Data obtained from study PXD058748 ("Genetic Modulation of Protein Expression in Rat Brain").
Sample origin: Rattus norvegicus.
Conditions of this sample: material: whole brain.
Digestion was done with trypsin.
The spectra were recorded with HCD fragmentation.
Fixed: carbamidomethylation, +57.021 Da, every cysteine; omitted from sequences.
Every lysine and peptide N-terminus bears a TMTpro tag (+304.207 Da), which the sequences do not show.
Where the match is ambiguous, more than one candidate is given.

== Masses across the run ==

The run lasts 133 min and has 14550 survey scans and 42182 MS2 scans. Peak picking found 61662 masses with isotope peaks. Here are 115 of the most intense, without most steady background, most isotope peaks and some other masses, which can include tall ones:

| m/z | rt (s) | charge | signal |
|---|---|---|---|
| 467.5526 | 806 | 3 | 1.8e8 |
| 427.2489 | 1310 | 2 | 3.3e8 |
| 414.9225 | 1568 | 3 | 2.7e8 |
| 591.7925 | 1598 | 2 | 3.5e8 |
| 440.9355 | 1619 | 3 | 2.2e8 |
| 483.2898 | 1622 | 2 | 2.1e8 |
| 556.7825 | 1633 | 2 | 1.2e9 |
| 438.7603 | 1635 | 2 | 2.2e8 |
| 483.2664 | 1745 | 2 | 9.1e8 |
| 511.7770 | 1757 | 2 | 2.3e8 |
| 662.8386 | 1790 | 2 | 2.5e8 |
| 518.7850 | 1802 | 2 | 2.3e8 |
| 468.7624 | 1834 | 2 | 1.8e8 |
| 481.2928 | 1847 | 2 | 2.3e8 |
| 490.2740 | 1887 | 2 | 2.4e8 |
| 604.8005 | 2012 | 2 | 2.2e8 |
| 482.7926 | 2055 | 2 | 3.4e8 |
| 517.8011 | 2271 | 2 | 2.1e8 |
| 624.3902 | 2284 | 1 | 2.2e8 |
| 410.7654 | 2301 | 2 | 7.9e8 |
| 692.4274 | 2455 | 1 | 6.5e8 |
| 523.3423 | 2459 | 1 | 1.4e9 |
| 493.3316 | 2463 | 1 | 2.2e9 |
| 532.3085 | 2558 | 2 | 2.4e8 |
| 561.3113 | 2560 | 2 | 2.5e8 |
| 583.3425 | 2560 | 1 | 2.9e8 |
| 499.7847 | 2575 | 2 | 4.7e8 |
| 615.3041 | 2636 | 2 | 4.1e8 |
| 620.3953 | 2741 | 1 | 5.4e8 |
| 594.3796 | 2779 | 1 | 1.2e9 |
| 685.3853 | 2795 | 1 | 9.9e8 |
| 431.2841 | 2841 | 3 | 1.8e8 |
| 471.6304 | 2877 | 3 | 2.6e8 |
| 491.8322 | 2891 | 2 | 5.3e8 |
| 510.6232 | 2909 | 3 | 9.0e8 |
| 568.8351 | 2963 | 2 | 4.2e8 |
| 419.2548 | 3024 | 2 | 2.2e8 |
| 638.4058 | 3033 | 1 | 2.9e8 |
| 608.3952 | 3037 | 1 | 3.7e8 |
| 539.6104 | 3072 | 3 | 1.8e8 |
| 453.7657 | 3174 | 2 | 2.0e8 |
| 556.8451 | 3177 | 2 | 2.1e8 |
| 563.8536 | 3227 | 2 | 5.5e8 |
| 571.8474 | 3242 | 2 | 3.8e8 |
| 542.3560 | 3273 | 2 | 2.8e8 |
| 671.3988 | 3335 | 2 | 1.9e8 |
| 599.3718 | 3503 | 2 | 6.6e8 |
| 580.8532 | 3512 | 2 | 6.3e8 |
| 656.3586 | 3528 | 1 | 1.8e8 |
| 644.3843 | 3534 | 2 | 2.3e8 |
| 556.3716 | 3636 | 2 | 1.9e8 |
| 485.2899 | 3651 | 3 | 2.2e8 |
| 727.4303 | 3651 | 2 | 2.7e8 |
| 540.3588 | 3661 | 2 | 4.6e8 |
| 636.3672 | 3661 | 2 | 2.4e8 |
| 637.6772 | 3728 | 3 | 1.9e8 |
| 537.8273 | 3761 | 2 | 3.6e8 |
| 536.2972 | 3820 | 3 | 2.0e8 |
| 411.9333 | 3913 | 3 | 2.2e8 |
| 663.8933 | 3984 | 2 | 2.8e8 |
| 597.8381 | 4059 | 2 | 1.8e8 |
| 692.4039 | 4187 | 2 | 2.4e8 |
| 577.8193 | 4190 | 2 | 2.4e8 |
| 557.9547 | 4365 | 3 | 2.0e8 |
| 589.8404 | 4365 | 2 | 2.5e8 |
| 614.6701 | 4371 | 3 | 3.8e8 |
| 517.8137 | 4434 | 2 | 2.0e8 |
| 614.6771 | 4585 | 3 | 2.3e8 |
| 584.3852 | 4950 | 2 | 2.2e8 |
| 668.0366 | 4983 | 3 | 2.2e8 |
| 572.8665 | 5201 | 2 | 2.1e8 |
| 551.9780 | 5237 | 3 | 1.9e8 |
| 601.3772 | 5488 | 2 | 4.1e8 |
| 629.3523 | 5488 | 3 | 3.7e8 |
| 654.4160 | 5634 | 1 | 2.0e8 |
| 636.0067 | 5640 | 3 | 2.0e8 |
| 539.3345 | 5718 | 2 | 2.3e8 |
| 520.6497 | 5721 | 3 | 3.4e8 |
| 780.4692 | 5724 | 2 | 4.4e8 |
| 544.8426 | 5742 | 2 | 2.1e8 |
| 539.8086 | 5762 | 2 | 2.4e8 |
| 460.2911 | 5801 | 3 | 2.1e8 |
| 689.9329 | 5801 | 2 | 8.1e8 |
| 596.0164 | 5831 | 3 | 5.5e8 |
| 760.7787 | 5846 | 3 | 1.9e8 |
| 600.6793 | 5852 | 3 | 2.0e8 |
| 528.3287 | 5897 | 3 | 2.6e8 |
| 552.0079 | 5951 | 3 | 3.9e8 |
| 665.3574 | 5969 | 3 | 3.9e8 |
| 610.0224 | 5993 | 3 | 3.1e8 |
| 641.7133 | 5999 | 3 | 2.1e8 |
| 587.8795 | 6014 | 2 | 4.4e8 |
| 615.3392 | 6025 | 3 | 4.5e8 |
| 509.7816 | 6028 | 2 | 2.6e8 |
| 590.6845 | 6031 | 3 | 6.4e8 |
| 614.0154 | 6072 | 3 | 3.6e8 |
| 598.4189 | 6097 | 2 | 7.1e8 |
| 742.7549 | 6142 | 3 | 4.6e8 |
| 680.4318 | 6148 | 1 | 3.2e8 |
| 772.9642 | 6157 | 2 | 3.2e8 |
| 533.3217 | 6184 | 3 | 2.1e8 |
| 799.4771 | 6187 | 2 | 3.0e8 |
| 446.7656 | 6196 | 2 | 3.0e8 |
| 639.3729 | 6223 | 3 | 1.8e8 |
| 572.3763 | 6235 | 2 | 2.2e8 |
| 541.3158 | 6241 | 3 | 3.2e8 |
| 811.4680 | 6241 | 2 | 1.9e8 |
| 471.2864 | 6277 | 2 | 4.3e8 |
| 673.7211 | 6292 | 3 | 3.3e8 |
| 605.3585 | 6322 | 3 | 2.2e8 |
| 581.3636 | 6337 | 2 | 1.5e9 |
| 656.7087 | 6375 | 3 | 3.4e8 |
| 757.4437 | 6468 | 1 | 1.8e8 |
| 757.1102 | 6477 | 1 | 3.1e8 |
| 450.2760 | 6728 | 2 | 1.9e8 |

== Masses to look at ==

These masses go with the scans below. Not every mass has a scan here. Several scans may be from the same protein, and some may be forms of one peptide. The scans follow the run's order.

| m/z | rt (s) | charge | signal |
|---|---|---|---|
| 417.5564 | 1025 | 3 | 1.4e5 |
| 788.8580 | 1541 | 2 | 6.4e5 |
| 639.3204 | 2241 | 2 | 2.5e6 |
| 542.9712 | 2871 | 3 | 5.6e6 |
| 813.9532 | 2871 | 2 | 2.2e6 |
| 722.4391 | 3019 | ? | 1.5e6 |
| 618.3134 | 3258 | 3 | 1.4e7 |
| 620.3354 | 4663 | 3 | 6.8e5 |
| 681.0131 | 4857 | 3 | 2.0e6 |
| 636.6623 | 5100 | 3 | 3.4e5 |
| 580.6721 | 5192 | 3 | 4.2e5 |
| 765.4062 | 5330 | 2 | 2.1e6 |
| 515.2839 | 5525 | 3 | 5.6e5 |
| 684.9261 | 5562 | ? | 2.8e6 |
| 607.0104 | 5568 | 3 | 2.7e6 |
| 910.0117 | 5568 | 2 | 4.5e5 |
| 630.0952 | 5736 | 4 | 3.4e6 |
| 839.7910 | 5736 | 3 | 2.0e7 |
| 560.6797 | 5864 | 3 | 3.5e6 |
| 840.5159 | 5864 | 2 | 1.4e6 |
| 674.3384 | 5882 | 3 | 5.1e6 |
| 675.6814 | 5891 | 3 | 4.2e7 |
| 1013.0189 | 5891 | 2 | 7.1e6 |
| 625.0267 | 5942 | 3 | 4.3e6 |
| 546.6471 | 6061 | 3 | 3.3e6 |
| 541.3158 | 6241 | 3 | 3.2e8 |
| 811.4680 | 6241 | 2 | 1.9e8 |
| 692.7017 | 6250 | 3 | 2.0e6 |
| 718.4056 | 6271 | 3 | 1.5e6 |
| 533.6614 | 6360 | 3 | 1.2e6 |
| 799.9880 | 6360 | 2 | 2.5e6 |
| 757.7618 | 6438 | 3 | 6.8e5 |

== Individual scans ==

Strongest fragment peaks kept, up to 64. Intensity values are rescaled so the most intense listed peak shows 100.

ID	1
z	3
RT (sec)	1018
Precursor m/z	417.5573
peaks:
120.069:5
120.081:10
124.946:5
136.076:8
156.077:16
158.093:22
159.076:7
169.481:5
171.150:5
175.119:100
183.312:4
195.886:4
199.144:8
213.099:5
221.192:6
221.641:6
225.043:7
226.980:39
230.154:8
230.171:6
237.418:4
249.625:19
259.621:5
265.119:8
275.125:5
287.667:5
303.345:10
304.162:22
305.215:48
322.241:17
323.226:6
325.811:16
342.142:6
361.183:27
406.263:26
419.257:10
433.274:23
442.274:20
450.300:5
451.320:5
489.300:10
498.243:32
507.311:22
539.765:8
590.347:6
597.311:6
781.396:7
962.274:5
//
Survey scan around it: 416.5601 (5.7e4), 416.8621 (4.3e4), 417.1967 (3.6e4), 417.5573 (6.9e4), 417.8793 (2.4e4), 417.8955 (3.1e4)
ID: TTM(ox)VHGER (99%)
From: Ankyrin 2 (Ank2, A0A0G2KAS9)
Fragment annotation: y1 = 175.119 | y2 = 304.162 | y3 = 361.183 | y4 = 498.243 | y4++ = 249.625 | y5 = 597.311 | b1 = 406.263 | b2 = 507.311 | y1-NH3 = 158.093 | y7-CH4SO = 781.396 | b2-H2O = 489.300 | b3-CH4SO = 590.347 | whole tag = 305.215

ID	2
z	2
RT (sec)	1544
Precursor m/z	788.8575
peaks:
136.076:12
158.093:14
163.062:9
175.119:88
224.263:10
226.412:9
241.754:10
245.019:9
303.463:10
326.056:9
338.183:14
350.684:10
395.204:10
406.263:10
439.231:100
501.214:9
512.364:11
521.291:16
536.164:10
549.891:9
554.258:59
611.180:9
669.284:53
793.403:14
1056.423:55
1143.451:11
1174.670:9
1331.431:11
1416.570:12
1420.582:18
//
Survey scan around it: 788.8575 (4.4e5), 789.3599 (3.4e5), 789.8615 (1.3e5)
ID: TDSGQDDDTYR (99%)
From: Zinc finger and BTB domain-containing protein 11 (Zbtb11, D3ZDP9)
Fragment annotation: y1 = 175.119 | y2 = 338.183 | y3 = 439.231 | y4 = 554.258 | y5 = 669.284 | y9 = 1056.423 | b1 = 406.263 | b2 = 521.291 | b5 = 793.403 | y1-NH3 = 158.093 | imm Y = 136.076

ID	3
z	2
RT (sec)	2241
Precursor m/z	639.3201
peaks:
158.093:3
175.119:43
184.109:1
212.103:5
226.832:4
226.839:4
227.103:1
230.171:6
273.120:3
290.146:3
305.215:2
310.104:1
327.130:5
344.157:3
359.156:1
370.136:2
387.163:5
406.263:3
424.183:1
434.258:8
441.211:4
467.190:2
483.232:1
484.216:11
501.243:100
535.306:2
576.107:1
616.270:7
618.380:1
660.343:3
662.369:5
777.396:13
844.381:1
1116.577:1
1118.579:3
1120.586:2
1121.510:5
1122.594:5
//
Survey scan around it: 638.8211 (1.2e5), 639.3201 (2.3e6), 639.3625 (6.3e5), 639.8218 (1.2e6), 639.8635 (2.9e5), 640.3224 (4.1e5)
ID: EIDDPNDR (99%)
From: Calmegin (Clgn, D3ZFS2)
Fragment annotation: y1 = 175.119 | y2 = 290.146 | y4 = 501.243 | y5 = 616.270 | y7 = 844.381 | b1 = 434.258 | b3 = 662.369 | b4 = 777.396 | y1-NH3 = 158.093 | y2-NH3 = 273.120 | y3-NH3 = 387.163 | y4-H2O = 483.232 | y4-NH3 = 484.216 | a1 = 406.263 | internal-PN-CO = 184.109 | internal-PN = 212.103 | internal-DPN = 327.130 | whole tag = 305.215

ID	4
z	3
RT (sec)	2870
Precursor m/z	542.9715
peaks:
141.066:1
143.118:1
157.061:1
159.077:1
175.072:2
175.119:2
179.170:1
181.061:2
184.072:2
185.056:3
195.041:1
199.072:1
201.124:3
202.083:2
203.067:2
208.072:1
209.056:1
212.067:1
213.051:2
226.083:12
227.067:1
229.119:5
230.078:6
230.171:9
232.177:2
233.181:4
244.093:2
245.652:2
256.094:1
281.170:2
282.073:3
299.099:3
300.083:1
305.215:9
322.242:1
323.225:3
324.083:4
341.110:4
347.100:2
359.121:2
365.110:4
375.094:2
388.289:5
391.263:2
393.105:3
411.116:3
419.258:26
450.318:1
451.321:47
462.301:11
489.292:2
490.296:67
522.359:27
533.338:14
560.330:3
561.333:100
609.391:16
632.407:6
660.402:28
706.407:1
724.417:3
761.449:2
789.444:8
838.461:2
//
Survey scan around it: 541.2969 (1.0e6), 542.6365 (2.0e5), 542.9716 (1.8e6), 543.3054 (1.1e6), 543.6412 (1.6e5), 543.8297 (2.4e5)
ID: NAAVENDSAK (99%)
From: Leucine zipper protein 1 (Luzp1, Q9ESV1)
Fragment annotation: y1 = 451.321 | y2 = 522.359 | y3 = 609.391 | y4 = 724.417 | y5 = 838.461 | b1 = 419.258 | b2 = 490.296 | b3 = 561.333 | b4 = 660.402 | b5 = 789.444 | y4-H2O = 706.407 | a1 = 391.263 | a2 = 462.301 | a3 = 533.338 | a4 = 632.407 | a5 = 761.449 | internal-SA-H2O = 141.066 | internal-SA = 159.077 | internal-DS-CO = 175.072 | internal-DS-H2O = 185.056 | internal-VE-CO = 201.124 | internal-ND-CO = 202.083 | internal-DS = 203.067 | internal-EN-H2O = 226.083 | internal-VE = 229.119 | internal-ND = 230.078 | internal-EN = 244.093 | internal-END-H2O = 341.110 | internal-END = 359.121 | whole tag = 305.215

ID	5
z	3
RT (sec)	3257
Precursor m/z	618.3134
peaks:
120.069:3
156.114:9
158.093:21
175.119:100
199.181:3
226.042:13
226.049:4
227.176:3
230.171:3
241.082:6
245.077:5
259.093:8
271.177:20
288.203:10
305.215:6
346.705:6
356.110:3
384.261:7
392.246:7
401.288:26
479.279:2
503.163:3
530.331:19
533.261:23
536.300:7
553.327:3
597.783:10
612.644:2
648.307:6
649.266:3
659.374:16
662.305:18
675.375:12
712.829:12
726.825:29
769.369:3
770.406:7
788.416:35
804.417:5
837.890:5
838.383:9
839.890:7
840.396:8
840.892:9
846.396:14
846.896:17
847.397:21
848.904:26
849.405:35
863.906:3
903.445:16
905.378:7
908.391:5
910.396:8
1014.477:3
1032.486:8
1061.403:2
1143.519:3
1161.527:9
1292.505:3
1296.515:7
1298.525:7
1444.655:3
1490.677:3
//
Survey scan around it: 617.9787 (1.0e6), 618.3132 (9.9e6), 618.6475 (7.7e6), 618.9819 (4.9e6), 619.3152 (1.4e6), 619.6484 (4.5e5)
ID: SSGREEDEEELLR (99%)
From: Actin-binding LIM protein 1 (Ablim1, A0A8I5Y6A1)
Fragment annotation: y1 = 175.119 | y2 = 288.203 | y3 = 401.288 | y4 = 530.331 | y5 = 659.374 | y6 = 788.416 | y7 = 903.445 | y8 = 1032.486 | y9 = 1161.527 | b1 = 392.246 | b2 = 479.279 | b3 = 536.300 | b4++ = 346.705 | b7++ = 533.261 | b8++ = 597.783 | b9++ = 662.305 | b10++ = 726.825 | y1-NH3 = 158.093 | y2-NH3 = 271.177 | y3-NH3 = 384.261 | y6-H2O = 770.406 | y8-H2O = 1014.477 | y9-H2O = 1143.519 | y12-NH3 = 1444.655 | b4-NH3 = 675.375 | b5-NH3 = 804.417 | internal-LL-CO = 199.181 | internal-LL = 227.176 | internal-EE-H2O = 241.082 | internal-ED = 245.077 | internal-EE = 259.093 | internal-EEDE = 503.163 | whole tag = 305.215

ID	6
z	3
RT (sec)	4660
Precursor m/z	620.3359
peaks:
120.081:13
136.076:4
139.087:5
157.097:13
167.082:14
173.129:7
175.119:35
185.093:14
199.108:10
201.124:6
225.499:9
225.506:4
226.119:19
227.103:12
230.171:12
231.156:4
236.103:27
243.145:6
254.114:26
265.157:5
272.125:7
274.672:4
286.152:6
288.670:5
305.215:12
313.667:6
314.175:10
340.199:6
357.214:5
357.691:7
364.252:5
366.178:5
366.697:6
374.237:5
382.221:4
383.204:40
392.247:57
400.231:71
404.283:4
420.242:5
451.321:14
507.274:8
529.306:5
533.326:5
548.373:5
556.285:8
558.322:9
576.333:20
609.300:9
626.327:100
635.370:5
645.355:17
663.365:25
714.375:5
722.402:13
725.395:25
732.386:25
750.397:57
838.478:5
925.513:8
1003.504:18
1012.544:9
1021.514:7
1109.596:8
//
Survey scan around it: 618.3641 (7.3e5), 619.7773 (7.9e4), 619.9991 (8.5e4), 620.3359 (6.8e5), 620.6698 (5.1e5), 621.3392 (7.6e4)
ID: SPSSSPSSIVPEPQR (99%)
From: Rho family-interacting cell polarization regulator 1 (Ripor1, Q4FZU8)
Fragment annotation: y1 = 175.119 | y3 = 400.231 | y5 = 626.327 | y5++ = 313.667 | y6 = 725.395 | y7 = 838.478 | y8 = 925.513 | y9 = 1012.544 | y10 = 1109.596 | b1 = 392.247 | b3 = 576.333 | b4 = 663.365 | b5 = 750.397 | b8 = 1021.514 | y2-NH3 = 286.152 | y3-H2O = 382.221 | y3-NH3 = 383.204 | y5-NH3 = 609.300 | b3-H2O = 558.322 | b4-H2O = 645.355 | b5-H2O = 732.386 | b8-H2O = 1003.504 | a1 = 364.252 | a4 = 635.370 | a5 = 722.402 | internal-PS-CO = 157.097 | internal-PS-H2O = 167.082 | internal-SI-CO = 173.129 | internal-PS = 185.093 | internal-PE-CO = 199.108 | internal-SI = 201.124 | internal-PQ = 226.119 | internal-PE = 227.103 | internal-PSS-H2O = 254.114 | internal-PSS = 272.125 | whole tag = 305.215

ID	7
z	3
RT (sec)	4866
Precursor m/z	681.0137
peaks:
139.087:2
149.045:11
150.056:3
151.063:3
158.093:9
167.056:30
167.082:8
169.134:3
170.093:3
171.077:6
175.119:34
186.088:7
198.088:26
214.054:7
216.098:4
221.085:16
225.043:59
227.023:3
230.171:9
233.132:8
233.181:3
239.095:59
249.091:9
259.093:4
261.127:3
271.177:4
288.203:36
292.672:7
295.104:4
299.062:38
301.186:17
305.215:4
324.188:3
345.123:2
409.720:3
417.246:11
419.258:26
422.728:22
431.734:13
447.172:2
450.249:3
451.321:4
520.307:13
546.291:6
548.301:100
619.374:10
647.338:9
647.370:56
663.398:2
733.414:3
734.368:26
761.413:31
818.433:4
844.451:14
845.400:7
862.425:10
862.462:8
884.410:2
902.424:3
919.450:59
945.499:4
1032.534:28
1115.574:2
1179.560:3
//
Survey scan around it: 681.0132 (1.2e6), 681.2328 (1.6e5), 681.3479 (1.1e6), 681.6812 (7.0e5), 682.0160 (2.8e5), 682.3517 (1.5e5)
ID: NEVNTM(ox)LGQSTEELR (99%)
From: Apolipoprotein E (Apoe, P02650)
Fragment annotation: y1 = 175.119 | y2 = 288.203 | y3 = 417.246 | y4 = 546.291 | y5 = 647.338 | y6 = 734.368 | y7 = 862.425 | y8 = 919.450 | y9 = 1032.534 | y10 = 1179.560 | b1 = 419.258 | b2 = 548.301 | b3 = 647.370 | b4 = 761.413 | b5 = 862.462 | y1-NH3 = 158.093 | y2-NH3 = 271.177 | y7-NH3 = 845.400 | y8-NH3 = 902.424 | y10-CH4SO = 1115.574 | b5-H2O = 844.451 | b6-CH4SO = 945.499 | a2 = 520.307 | a3 = 619.374 | a4 = 733.414 | internal-GQ = 186.088 | internal-NT-H2O = 198.088 | internal-NT = 216.098 | internal-M(ox)L-CO = 233.132 | internal-TM(ox) = 249.091 | internal-EE = 259.093 | internal-M(ox)L = 261.127 | internal-STEE = 447.172 | whole tag = 305.215

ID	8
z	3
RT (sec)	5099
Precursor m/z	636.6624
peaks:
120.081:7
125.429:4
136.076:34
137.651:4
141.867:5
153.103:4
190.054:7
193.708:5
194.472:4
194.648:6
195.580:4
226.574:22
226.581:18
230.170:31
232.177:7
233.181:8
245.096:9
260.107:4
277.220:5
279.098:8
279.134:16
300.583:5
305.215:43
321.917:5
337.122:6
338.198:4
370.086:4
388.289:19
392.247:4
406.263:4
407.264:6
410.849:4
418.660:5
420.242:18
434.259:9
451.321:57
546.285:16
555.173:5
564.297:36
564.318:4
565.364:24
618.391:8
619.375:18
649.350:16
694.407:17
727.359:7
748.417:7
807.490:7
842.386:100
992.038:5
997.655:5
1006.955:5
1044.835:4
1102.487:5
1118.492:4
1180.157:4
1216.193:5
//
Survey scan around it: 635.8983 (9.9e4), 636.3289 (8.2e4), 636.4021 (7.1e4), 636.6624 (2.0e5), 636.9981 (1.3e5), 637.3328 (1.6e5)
ID: DGSYDMQIENK (99%)
From: Methylcrotonoyl-CoA carboxylase subunit alpha, mitochondrial (Mccc1, Q5I0C3)
Fragment annotation: y1 = 451.321 | y2 = 565.364 | y3 = 694.407 | y4 = 807.490 | b1 = 420.242 | b3 = 564.297 | b4 = 727.359 | b5 = 842.386 | b3-H2O = 546.285 | a1 = 392.247 | internal-MQ = 260.107 | internal-YD = 279.098 | imm Y = 136.076 | whole tag = 305.215

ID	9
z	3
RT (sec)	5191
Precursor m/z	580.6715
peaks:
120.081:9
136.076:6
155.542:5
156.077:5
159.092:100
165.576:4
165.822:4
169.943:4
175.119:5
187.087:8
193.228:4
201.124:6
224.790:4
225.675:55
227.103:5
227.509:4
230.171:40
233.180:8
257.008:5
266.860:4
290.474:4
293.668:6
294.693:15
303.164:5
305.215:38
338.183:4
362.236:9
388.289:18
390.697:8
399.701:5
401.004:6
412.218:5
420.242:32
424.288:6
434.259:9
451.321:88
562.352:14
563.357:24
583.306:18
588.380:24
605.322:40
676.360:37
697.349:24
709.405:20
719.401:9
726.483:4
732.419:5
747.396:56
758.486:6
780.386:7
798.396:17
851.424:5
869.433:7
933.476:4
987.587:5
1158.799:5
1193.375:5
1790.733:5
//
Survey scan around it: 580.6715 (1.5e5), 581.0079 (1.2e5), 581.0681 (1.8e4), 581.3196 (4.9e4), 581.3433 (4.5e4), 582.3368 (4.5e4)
ID: DYNTALGLHK (99%)
From: RNA binding motif protein 12B (Rbm12b, D3ZM54)
Fragment annotation: y1 = 451.321 | y2 = 588.380 | y2++ = 294.693 | y4 = 758.486 | b1 = 420.242 | b2 = 583.306 | b3 = 697.349 | b4 = 798.396 | b5 = 869.433 | b4-H2O = 780.386 | b5-H2O = 851.424 | imm Y = 136.076 | whole tag = 305.215

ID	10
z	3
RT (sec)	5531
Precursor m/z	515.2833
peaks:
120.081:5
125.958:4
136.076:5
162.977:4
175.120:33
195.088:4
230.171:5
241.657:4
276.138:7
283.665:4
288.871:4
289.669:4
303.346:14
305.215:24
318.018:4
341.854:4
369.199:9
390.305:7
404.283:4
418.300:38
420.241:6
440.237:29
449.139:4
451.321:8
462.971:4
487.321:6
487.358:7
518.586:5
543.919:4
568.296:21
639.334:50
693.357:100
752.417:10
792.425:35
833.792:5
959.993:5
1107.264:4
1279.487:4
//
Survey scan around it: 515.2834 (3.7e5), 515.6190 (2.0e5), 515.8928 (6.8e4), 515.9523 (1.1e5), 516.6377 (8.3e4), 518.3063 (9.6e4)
ID: LCDVLAQAGHR (99%)
From: Sulfite oxidase, mitochondrial (Suox, Q07116)
Fragment annotation: y1 = 175.120 | y3 = 369.199 | y4 = 440.237 | y5 = 568.296 | y6 = 639.334 | y7 = 752.417 | b1 = 418.300 | b3 = 693.357 | b4 = 792.425 | y5-NH3++ = 276.138 | a1 = 390.305 | internal-GH = 195.088 | whole tag = 305.215

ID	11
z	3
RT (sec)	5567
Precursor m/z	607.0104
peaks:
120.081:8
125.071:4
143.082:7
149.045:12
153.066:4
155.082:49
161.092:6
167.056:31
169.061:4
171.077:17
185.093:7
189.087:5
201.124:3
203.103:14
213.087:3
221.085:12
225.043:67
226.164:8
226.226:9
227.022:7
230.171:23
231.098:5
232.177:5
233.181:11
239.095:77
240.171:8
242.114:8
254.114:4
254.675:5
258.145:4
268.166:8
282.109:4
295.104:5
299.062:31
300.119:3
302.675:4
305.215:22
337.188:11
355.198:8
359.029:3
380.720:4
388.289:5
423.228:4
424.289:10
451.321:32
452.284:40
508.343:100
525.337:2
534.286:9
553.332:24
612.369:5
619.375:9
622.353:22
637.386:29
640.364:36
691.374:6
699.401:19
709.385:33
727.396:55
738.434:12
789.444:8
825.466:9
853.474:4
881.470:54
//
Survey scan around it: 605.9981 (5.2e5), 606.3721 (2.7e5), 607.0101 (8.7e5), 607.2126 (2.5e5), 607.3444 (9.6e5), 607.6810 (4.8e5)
ID: FTSSPGLSTEGK (99%)
From: Calcium/calmodulin dependent serine protein kinase (Cask, A0A8I6GLU3)
Fragment annotation: y1 = 451.321 | y1++ = 226.164 | y2 = 508.343 | y2++ = 254.675 | y3 = 637.386 | y4 = 738.434 | y5 = 825.466 | b1 = 452.284 | b2 = 553.332 | b3 = 640.364 | b4 = 727.396 | b6 = 881.470 | y3-H2O = 619.375 | b3-H2O = 622.353 | b4-H2O = 709.385 | a1 = 424.289 | a2 = 525.337 | a3 = 612.369 | a4 = 699.401 | a6 = 853.474 | internal-PG = 155.082 | internal-TS-CO = 161.092 | internal-TS-H2O = 171.077 | internal-SP = 185.093 | internal-TS = 189.087 | internal-LS = 201.124 | internal-TE-CO = 203.103 | internal-TE-H2O = 213.087 | internal-TE = 231.098 | internal-SPG = 242.114 | internal-GLS = 258.145 | internal-PGL = 268.166 | internal-SPGL = 355.198 | imm F = 120.081 | whole tag = 305.215

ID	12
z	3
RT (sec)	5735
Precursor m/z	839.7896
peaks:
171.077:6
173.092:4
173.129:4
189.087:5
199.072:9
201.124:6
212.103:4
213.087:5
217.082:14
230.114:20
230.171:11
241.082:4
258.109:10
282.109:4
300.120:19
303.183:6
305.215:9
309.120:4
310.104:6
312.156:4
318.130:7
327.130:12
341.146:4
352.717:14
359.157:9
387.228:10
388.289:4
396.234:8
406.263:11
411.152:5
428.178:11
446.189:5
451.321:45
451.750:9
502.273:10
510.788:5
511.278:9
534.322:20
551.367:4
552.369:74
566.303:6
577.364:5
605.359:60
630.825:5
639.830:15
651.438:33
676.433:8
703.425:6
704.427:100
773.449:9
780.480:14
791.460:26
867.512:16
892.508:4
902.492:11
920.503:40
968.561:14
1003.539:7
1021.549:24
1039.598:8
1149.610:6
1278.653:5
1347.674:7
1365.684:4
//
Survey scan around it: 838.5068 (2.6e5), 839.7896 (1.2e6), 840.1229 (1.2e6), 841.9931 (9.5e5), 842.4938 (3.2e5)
ID: TQAVSETQESLATSEVTK (99%)
From: Ankyrin 2 (Ank2, A0A0G2KAS9)
Fragment annotation: y1 = 451.321 | y2 = 552.369 | y3 = 651.438 | y4 = 780.480 | y5 = 867.512 | y6 = 968.561 | y7 = 1039.598 | b1 = 406.263 | b2 = 534.322 | b3 = 605.359 | b4 = 704.427 | b5 = 791.460 | b6 = 920.503 | b7 = 1021.549 | b8 = 1149.610 | b9 = 1278.653 | b10 = 1365.684 | b5-H2O = 773.449 | b6-H2O = 902.492 | b7-H2O = 1003.539 | b10-H2O = 1347.674 | a3 = 577.364 | a4 = 676.433 | a6 = 892.508 | internal-TS-H2O = 171.077 | internal-AT = 173.092 | internal-SL-CO = 173.129 | internal-TS = 189.087 | internal-SE-H2O = 199.072 | internal-SL = 201.124 | internal-TQ-H2O = 212.103 | internal-SE = 217.082 | internal-TQ = 230.114 | internal-QE = 258.109 | internal-SET-H2O = 300.120 | internal-SET = 318.130 | internal-ETQ-H2O = 341.146 | internal-ETQ = 359.157 | internal-SETQ = 446.189 | whole tag = 305.215

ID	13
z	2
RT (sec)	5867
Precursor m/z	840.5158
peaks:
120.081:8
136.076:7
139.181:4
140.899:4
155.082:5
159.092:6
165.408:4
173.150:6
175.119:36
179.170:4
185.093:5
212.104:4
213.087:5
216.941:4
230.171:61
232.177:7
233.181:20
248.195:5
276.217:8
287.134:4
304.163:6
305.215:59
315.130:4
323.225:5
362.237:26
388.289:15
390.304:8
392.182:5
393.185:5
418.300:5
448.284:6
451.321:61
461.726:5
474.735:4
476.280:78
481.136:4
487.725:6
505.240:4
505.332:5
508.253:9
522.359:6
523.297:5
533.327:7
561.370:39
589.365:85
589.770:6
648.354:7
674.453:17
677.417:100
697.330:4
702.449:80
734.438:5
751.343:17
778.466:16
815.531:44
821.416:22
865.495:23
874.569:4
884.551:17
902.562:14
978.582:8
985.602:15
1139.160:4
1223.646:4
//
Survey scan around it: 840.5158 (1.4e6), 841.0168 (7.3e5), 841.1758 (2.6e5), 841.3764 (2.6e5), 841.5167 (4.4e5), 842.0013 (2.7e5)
ID: GNIIISTPEK (99%)
From: U5 small nuclear ribonucleoprotein 200 kDa helicase (Snrnp200, F1LNJ2)
Fragment annotation: y1 = 451.321 | y3 = 677.417 | y4 = 778.466 | y5 = 865.495 | y6 = 978.582 | b1 = 362.237 | b2 = 476.280 | b3 = 589.365 | b4 = 702.449 | b5 = 815.531 | b6 = 902.562 | b6-H2O = 884.551 | b7-H2O = 985.602 | a2 = 448.284 | a3 = 561.370 | a4 = 674.453 | a6 = 874.569 | whole tag = 305.215

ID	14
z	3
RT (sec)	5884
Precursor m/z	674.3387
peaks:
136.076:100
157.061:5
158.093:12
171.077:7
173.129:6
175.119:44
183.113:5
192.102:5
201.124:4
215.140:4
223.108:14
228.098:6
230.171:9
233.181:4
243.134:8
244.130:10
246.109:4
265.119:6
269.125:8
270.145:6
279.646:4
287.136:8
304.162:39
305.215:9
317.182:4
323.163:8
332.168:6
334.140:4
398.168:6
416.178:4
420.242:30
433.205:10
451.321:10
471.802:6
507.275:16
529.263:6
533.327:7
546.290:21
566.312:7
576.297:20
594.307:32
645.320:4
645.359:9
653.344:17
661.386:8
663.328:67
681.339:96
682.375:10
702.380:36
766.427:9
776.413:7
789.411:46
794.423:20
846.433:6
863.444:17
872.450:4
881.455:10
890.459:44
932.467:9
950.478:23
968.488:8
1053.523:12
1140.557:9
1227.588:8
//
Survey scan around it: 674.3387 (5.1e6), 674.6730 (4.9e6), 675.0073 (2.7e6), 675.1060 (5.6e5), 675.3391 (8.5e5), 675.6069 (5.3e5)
ID: DSSSLSSYTSGVLEER (99%)
From: CDC42 effector protein (Rho GTPase binding) 4 (Predicted), isoform CRA_a (Cdc42ep4, A0A8I5Y758)
Fragment annotation: y1 = 175.119 | y2 = 304.162 | y3 = 433.205 | y4 = 546.290 | y5 = 645.359 | y6 = 702.380 | y7 = 789.411 | y8 = 890.459 | y9 = 1053.523 | y10 = 1140.557 | y11 = 1227.588 | b1 = 420.242 | b2 = 507.275 | b3 = 594.307 | b4 = 681.339 | b5 = 794.423 | b6 = 881.455 | b7 = 968.488 | y1-NH3 = 158.093 | y2-NH3 = 287.136 | y3-NH3 = 416.178 | y4-NH3 = 529.263 | y8-H2O = 872.450 | b3-H2O = 576.297 | b4-H2O = 663.328 | b5-H2O = 776.413 | b6-H2O = 863.444 | b7-H2O = 950.478 | a3 = 566.312 | a4 = 653.344 | a5 = 766.427 | internal-SL-CO = 173.129 | internal-SL-H2O = 183.113 | internal-SL = 201.124 | internal-LE-CO = 215.140 | internal-TSG-H2O = 228.098 | internal-LE = 243.134 | internal-SGV = 244.130 | internal-TSG = 246.109 | internal-YT = 265.119 | imm Y = 136.076 | whole tag = 305.215

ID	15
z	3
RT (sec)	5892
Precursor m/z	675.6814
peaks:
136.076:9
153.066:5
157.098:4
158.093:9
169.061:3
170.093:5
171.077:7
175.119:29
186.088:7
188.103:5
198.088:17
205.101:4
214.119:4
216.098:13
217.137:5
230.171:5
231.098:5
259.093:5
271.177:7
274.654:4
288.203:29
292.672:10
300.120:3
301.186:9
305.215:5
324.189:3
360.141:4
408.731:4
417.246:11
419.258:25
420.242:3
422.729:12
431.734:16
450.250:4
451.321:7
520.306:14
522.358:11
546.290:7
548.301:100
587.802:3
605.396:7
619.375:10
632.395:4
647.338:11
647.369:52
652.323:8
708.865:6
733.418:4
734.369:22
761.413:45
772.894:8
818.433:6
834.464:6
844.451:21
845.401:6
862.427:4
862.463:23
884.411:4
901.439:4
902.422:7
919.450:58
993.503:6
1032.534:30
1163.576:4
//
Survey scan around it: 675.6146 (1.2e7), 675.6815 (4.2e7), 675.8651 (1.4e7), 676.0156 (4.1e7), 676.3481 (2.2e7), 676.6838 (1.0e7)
Relative to scan 7, this peptide measures about 16.00 Da lighter. Recurring here: that scan's y2, y3, y4, y5, y6, y7, y8 and y9. Moved by the same mass: scan 7's y10 to 1163.576.
ID: NEVNTMLGQSTEELR (99%)
From: Apolipoprotein E (Apoe, P02650)
Fragment annotation: y1 = 175.119 | y2 = 288.203 | y3 = 417.246 | y4 = 546.290 | y5 = 647.338 | y6 = 734.369 | y7 = 862.427 | y8 = 919.450 | y9 = 1032.534 | y10 = 1163.576 | b1 = 419.258 | b2 = 548.301 | b3 = 647.369 | b4 = 761.413 | b5 = 862.463 | b6 = 993.503 | y1-NH3 = 158.093 | y2-NH3 = 271.177 | y7-NH3 = 845.401 | y8-H2O = 901.439 | y8-NH3 = 902.422 | b5-H2O = 844.451 | a2 = 520.306 | a3 = 619.375 | a4 = 733.418 | a5 = 834.464 | internal-GQ = 186.088 | internal-NT-CO = 188.103 | internal-NT-H2O = 198.088 | internal-VN = 214.119 | internal-NT = 216.098 | internal-TE = 231.098 | internal-EE = 259.093 | internal-TEE = 360.141 | whole tag = 305.215

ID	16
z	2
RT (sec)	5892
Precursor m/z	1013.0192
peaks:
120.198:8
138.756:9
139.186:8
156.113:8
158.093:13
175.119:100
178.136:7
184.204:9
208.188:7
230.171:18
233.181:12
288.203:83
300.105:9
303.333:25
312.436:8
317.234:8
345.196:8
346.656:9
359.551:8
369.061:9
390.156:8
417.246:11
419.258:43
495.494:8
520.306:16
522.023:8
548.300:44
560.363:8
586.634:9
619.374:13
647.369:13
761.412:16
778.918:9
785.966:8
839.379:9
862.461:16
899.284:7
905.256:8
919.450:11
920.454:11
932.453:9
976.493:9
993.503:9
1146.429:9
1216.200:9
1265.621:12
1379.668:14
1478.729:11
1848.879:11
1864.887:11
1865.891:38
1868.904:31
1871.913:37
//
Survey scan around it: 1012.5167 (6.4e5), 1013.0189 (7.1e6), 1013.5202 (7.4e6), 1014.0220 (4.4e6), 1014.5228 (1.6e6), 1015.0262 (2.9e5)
The same neutral mass as scan 15, in a different charge state and at about the same time. The peaks in common include that scan's b3, b4, b5, b6, y1, y2, y3 and y8.
ID: NEVNTMLGQSTEELR (99%)
From: Apolipoprotein E (Apoe, P02650)
Fragment annotation: y1 = 175.119 | y2 = 288.203 | y3 = 417.246 | y8 = 919.450 | b1 = 419.258 | b2 = 548.300 | b3 = 647.369 | b4 = 761.412 | b5 = 862.461 | b6 = 993.503 | y1-NH3 = 158.093 | a2 = 520.306 | a3 = 619.374 | y8 isotope = 920.454

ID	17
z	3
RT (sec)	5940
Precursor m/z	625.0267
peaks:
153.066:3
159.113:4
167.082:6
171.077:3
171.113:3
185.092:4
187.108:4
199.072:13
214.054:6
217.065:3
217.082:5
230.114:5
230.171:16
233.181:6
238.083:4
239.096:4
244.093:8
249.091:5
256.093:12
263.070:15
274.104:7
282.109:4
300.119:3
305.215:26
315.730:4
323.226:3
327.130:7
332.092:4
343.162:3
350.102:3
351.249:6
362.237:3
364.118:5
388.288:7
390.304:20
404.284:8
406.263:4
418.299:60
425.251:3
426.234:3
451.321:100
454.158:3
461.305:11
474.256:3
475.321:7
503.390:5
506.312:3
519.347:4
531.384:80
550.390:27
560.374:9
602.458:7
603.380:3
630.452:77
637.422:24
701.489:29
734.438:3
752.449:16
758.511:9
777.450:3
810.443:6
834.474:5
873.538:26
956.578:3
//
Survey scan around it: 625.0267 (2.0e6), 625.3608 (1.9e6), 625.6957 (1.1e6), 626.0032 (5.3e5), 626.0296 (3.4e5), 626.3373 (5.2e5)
ID: ILVAGDTM(ox)DSVK (99%)
From: AP-2 complex subunit alpha-2 (Ap2a2, P18484)
Fragment annotation: y1 = 451.321 | y2 = 550.390 | y3 = 637.422 | y4 = 752.449 | b1 = 418.299 | b2 = 531.384 | b3 = 630.452 | b4 = 701.489 | b5 = 758.511 | b6 = 873.538 | y4-H2O = 734.438 | b7-H2O = 956.578 | a1 = 390.304 | a2 = 503.390 | a3 = 602.458 | internal-SV-CO = 159.113 | internal-VA = 171.113 | internal-SV = 187.108 | internal-DT-H2O = 199.072 | internal-DT = 217.082 | internal-AGD = 244.093 | internal-TM(ox) = 249.091 | internal-GDT-H2O = 256.093 | internal-M(ox)D = 263.070 | internal-GDT = 274.104 | internal-M(ox)DS-H2O = 332.092 | internal-VAGD = 343.162 | internal-M(ox)DS = 350.102 | internal-DTM(ox) = 364.118 | whole tag = 305.215

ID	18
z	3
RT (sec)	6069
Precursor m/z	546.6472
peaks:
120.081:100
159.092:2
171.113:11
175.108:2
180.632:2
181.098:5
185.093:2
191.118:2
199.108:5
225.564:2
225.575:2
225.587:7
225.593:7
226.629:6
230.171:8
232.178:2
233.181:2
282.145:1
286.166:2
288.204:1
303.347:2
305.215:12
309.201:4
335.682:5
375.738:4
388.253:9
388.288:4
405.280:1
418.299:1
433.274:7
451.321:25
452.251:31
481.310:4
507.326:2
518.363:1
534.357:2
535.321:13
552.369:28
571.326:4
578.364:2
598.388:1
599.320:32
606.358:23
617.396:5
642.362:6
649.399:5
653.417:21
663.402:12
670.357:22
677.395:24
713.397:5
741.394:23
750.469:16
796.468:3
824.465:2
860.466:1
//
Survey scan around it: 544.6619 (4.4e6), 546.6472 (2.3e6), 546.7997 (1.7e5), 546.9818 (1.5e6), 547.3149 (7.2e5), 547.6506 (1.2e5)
ID: M(ox)FAAFPTTK (99%)
From: Hemoglobin subunit alpha-1/2 (Hba1, P01946) (or a close relative)
Fragment annotation: y1 = 451.321 | y2 = 552.369 | y3 = 653.417 | y4 = 750.469 | y4++ = 375.738 | b1 = 452.251 | b2 = 599.320 | b3 = 670.357 | b4 = 741.394 | y2-H2O = 534.357 | b2-CH4SO = 535.321 | b3-CH4SO = 606.358 | b4-CH4SO = 677.395 | b5-CH4SO = 824.465 | a2 = 571.326 | a3 = 642.362 | a4 = 713.397 | internal-PT-CO = 171.113 | internal-PT-H2O = 181.098 | internal-PT = 199.108 | imm F = 120.081 | whole tag = 305.215

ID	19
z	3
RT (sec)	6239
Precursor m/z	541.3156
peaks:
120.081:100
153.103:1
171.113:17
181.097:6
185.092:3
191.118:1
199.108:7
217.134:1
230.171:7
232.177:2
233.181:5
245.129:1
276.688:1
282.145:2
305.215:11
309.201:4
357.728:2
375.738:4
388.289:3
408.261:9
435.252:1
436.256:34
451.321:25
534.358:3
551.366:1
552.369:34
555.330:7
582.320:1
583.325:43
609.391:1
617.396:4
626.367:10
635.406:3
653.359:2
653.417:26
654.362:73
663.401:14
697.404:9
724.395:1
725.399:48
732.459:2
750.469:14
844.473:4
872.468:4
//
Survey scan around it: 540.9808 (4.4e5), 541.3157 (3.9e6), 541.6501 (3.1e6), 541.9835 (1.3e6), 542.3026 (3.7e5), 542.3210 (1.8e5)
Relative to scan 18, the neutral mass is about 15.99 Da lighter. Shared peaks include scan 18's y1, y2, y3, y4 and y4++. Moved by the same mass: that scan's b1 to 436.256, b2 to 583.325, b3 to 654.362, b4 to 725.399.
ID: MFAAFPTTK (99%)
From: Hemoglobin subunit alpha-1/2 (Hba1, P01946) (or a close relative)
Fragment annotation: y1 = 451.321 | y2 = 552.369 | y2++ = 276.688 | y3 = 653.417 | y4 = 750.469 | y4++ = 375.738 | b1 = 436.256 | b2 = 583.325 | b3 = 654.362 | b4 = 725.399 | b5 = 872.468 | y2-H2O = 534.358 | y3-H2O = 635.406 | y4-H2O = 732.459 | a1 = 408.261 | a2 = 555.330 | a3 = 626.367 | a4 = 697.404 | a5 = 844.473 | internal-PT-CO = 171.113 | internal-PT-H2O = 181.097 | internal-PT = 199.108 | internal-FP-CO = 217.134 | internal-FP = 245.129 | imm F = 120.081 | whole tag = 305.215

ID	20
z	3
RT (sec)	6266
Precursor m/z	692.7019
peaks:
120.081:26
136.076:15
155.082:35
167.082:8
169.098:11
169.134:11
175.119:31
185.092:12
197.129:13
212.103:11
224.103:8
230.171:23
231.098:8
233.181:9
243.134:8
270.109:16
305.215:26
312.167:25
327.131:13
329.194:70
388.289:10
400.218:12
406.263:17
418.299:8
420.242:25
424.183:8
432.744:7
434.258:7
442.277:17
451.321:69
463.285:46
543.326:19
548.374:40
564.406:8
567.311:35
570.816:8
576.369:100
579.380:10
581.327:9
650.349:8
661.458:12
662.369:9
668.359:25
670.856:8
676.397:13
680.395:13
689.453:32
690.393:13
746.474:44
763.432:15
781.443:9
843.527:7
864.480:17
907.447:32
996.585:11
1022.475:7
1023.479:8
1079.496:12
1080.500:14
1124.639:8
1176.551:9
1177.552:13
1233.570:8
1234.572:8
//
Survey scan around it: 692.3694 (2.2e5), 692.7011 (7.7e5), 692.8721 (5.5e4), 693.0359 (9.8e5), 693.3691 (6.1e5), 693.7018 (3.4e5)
ID: TGLLGPGPGDGCFTLPGR (99%)
From: Splicing regulator ARVCF (Arvcf, B4F7F3)
Fragment annotation: y1 = 175.119 | y3 = 329.194 | y4 = 442.277 | y5 = 543.326 | y6 = 690.393 | y8 = 907.447 | y9 = 1022.475 | y10 = 1079.496 | y11 = 1176.551 | y12 = 1233.570 | b1 = 406.263 | b2 = 463.285 | b3 = 576.369 | b4 = 689.453 | b5 = 746.474 | b6 = 843.527 | y3-NH3 = 312.167 | a3 = 548.374 | a4 = 661.458 | internal-GP = 155.082 | internal-GPG = 212.103 | internal-PGD = 270.109 | internal-GPGD = 327.131 | internal-PGPGD = 424.183 | imm F = 120.081 | whole tag = 305.215 | y9 isotope = 1023.479 | y10 isotope = 1080.500 | y11 isotope = 1177.552 | y12 isotope = 1234.572

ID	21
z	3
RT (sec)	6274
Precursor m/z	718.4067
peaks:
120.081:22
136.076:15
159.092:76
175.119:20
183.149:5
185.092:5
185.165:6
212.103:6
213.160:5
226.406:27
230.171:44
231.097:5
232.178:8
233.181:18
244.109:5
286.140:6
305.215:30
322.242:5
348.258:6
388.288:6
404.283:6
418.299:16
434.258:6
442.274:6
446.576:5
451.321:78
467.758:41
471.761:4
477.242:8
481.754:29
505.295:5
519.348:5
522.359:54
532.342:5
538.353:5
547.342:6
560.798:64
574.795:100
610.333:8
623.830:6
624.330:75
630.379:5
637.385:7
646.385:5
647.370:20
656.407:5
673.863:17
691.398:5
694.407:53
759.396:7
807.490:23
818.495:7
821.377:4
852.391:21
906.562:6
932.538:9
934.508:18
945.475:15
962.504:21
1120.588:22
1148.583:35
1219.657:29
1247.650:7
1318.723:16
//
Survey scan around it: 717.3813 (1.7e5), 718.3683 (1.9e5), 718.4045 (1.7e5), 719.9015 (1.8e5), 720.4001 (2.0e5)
ID: REEGWWVVIGDAK (99%)
From: U5 small nuclear ribonucleoprotein 200 kDa helicase (Snrnp200, F1LNJ2)
Fragment annotation: y1 = 451.321 | y2 = 522.359 | y3 = 637.385 | y4 = 694.407 | y5 = 807.490 | y6 = 906.562 | b5 = 962.504 | b5++ = 481.754 | b6 = 1148.583 | b6++ = 574.795 | b7 = 1247.650 | b7++ = 624.330 | b8++ = 673.863 | b4-NH3 = 759.396 | b5-NH3 = 945.475 | a5 = 934.508 | a6 = 1120.588 | a7 = 1219.657 | internal-VI-CO = 185.165 | internal-VI = 213.160 | internal-GW = 244.109 | internal-IGD = 286.140 | imm W = 159.092 | whole tag = 305.215

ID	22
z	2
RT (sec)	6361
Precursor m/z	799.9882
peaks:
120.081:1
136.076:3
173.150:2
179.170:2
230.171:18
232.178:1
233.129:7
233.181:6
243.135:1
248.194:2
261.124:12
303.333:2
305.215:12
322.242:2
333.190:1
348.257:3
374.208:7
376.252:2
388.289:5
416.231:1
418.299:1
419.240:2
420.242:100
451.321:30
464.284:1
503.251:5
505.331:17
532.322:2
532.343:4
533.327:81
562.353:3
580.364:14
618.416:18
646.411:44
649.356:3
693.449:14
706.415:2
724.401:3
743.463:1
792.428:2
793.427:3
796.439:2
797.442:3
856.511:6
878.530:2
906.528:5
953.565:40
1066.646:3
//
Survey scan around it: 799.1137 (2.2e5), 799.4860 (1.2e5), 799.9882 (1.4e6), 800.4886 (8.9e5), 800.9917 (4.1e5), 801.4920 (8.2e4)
ID: DLIPYLEK (99%)
From: U5 small nuclear ribonucleoprotein 200 kDa helicase (Snrnp200, F1LNJ2)
Fragment annotation: y1 = 451.321 | y2 = 580.364 | y3 = 693.449 | y4 = 856.511 | y5 = 953.565 | y6 = 1066.646 | b1 = 420.242 | b2 = 533.327 | b3 = 646.411 | b4 = 743.463 | b5 = 906.528 | y2-H2O = 562.353 | a2 = 505.331 | a3 = 618.416 | a5 = 878.530 | internal-PY-CO = 233.129 | internal-LE = 243.135 | internal-PY = 261.124 | internal-IPY = 374.208 | internal-PYLE = 503.251 | imm Y = 136.076 | whole tag = 305.215

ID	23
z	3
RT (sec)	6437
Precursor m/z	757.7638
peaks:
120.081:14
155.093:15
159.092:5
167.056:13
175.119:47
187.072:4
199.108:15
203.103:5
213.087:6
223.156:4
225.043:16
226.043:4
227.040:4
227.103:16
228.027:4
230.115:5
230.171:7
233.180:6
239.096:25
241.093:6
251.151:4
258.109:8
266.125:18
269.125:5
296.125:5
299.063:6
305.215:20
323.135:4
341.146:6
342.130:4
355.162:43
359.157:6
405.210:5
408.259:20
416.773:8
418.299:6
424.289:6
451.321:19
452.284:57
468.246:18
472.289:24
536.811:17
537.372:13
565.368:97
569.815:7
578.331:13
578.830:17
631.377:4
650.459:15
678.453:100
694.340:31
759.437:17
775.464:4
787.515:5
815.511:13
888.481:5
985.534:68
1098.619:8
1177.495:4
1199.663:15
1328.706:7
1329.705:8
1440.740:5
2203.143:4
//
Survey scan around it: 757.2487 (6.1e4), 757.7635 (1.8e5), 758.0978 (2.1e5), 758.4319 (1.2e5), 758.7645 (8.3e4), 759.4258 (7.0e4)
ID: FLLHQETLPEQLLTER (99%)
From: Nuclear pore complex protein Nup133 (Nup133, D3Z8B2)
Fragment annotation: y1 = 175.119 | y3 = 405.210 | y5 = 631.377 | y6 = 759.437 | y7 = 888.481 | y8 = 985.534 | y9 = 1098.619 | y10 = 1199.663 | y11 = 1328.706 | b1 = 452.284 | b2 = 565.368 | b3 = 678.453 | b4 = 815.511 | b4++ = 408.259 | b5++ = 472.289 | b6++ = 536.811 | b7-H2O++ = 578.331 | a1 = 424.289 | a2 = 537.372 | a3 = 650.459 | a4 = 787.515 | internal-PE-CO = 199.108 | internal-LH-CO = 223.156 | internal-PE = 227.103 | internal-QE-CO = 230.115 | internal-LH = 251.151 | internal-QE = 258.109 | internal-HQ = 266.125 | internal-QET-H2O = 341.146 | internal-PEQ = 355.162 | internal-QET = 359.157 | internal-LPEQ = 468.246 | imm F = 120.081 | whole tag = 305.215 | b7-H2O++ isotope = 578.830 | y11 isotope = 1329.705

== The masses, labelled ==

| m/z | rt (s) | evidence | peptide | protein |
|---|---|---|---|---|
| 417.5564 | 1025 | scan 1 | TTM(ox)VHGER | Ank2 |
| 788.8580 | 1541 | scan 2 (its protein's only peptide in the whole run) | TDSGQDDDTYR | Zbtb11 (rests on one peptide) |
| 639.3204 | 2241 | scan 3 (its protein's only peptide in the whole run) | EIDDPNDR | Clgn (rests on one peptide) |
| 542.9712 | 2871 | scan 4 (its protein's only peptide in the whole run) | NAAVENDSAK | Luzp1 (rests on one peptide) |
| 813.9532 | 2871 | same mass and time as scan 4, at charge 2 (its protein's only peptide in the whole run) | NAAVENDSAK | Luzp1 (rests on one peptide) |
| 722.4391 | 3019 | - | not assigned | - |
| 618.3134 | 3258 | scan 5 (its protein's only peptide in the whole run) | SSGREEDEEELLR | Ablim1 (rests on one peptide) |
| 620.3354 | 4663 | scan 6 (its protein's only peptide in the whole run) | SPSSSPSSIVPEPQR | Ripor1 (rests on one peptide) |
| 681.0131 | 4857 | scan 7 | NEVNTM(ox)LGQSTEELR | Apoe |
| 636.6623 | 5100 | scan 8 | DGSYDMQIENK | Mccc1 |
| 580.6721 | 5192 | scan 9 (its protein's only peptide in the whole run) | DYNTALGLHK | Rbm12b (rests on one peptide) |
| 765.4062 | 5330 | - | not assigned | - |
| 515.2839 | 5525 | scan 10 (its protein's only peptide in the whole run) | LCDVLAQAGHR | Suox (rests on one peptide) |
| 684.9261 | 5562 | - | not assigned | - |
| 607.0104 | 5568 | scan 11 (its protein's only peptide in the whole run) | FTSSPGLSTEGK | Cask (rests on one peptide) |
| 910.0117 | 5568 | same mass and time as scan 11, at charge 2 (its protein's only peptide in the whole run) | FTSSPGLSTEGK | Cask (rests on one peptide) |
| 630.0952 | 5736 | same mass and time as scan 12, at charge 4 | TQAVSETQESLATSEVTK | Ank2 |
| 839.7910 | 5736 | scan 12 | TQAVSETQESLATSEVTK | Ank2 |
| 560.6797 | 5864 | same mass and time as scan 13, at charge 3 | GNIIISTPEK | Snrnp200 |
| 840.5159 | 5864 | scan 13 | GNIIISTPEK | Snrnp200 |
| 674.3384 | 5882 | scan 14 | DSSSLSSYTSGVLEER | Cdc42ep4 |
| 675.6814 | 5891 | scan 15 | NEVNTMLGQSTEELR | Apoe |
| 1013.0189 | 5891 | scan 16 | NEVNTMLGQSTEELR | Apoe |
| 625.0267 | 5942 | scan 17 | ILVAGDTM(ox)DSVK | Ap2a2 |
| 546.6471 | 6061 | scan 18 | M(ox)FAAFPTTK | Hba1 (or a close relative) |
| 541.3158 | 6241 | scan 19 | MFAAFPTTK | Hba1 (or a close relative) |
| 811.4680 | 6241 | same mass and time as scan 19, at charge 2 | MFAAFPTTK | Hba1 (or a close relative) |
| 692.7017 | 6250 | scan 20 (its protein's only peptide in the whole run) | TGLLGPGPGDGCFTLPGR | Arvcf (rests on one peptide) |
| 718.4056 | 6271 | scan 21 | REEGWWVVIGDAK | Snrnp200 |
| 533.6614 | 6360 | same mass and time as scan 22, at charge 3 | DLIPYLEK | Snrnp200 |
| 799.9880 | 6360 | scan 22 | DLIPYLEK | Snrnp200 |
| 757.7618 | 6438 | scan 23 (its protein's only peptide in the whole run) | FLLHQETLPEQLLTER | Nup133 (rests on one peptide) |

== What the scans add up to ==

- Scans 1 and 12: 2 peptides of Ankyrin 2 (Ank2, A0A0G2KAS9). These scans cover residues 2375-2392 and 3979-3986 of its 4013 residues.
- Scans 13, 21 and 22: 3 peptides of U5 small nuclear ribonucleoprotein 200 kDa helicase (Snrnp200, F1LNJ2). These scans cover residues 1425-1434, 1599-1606 and 2063-2075 of its 2139 residues.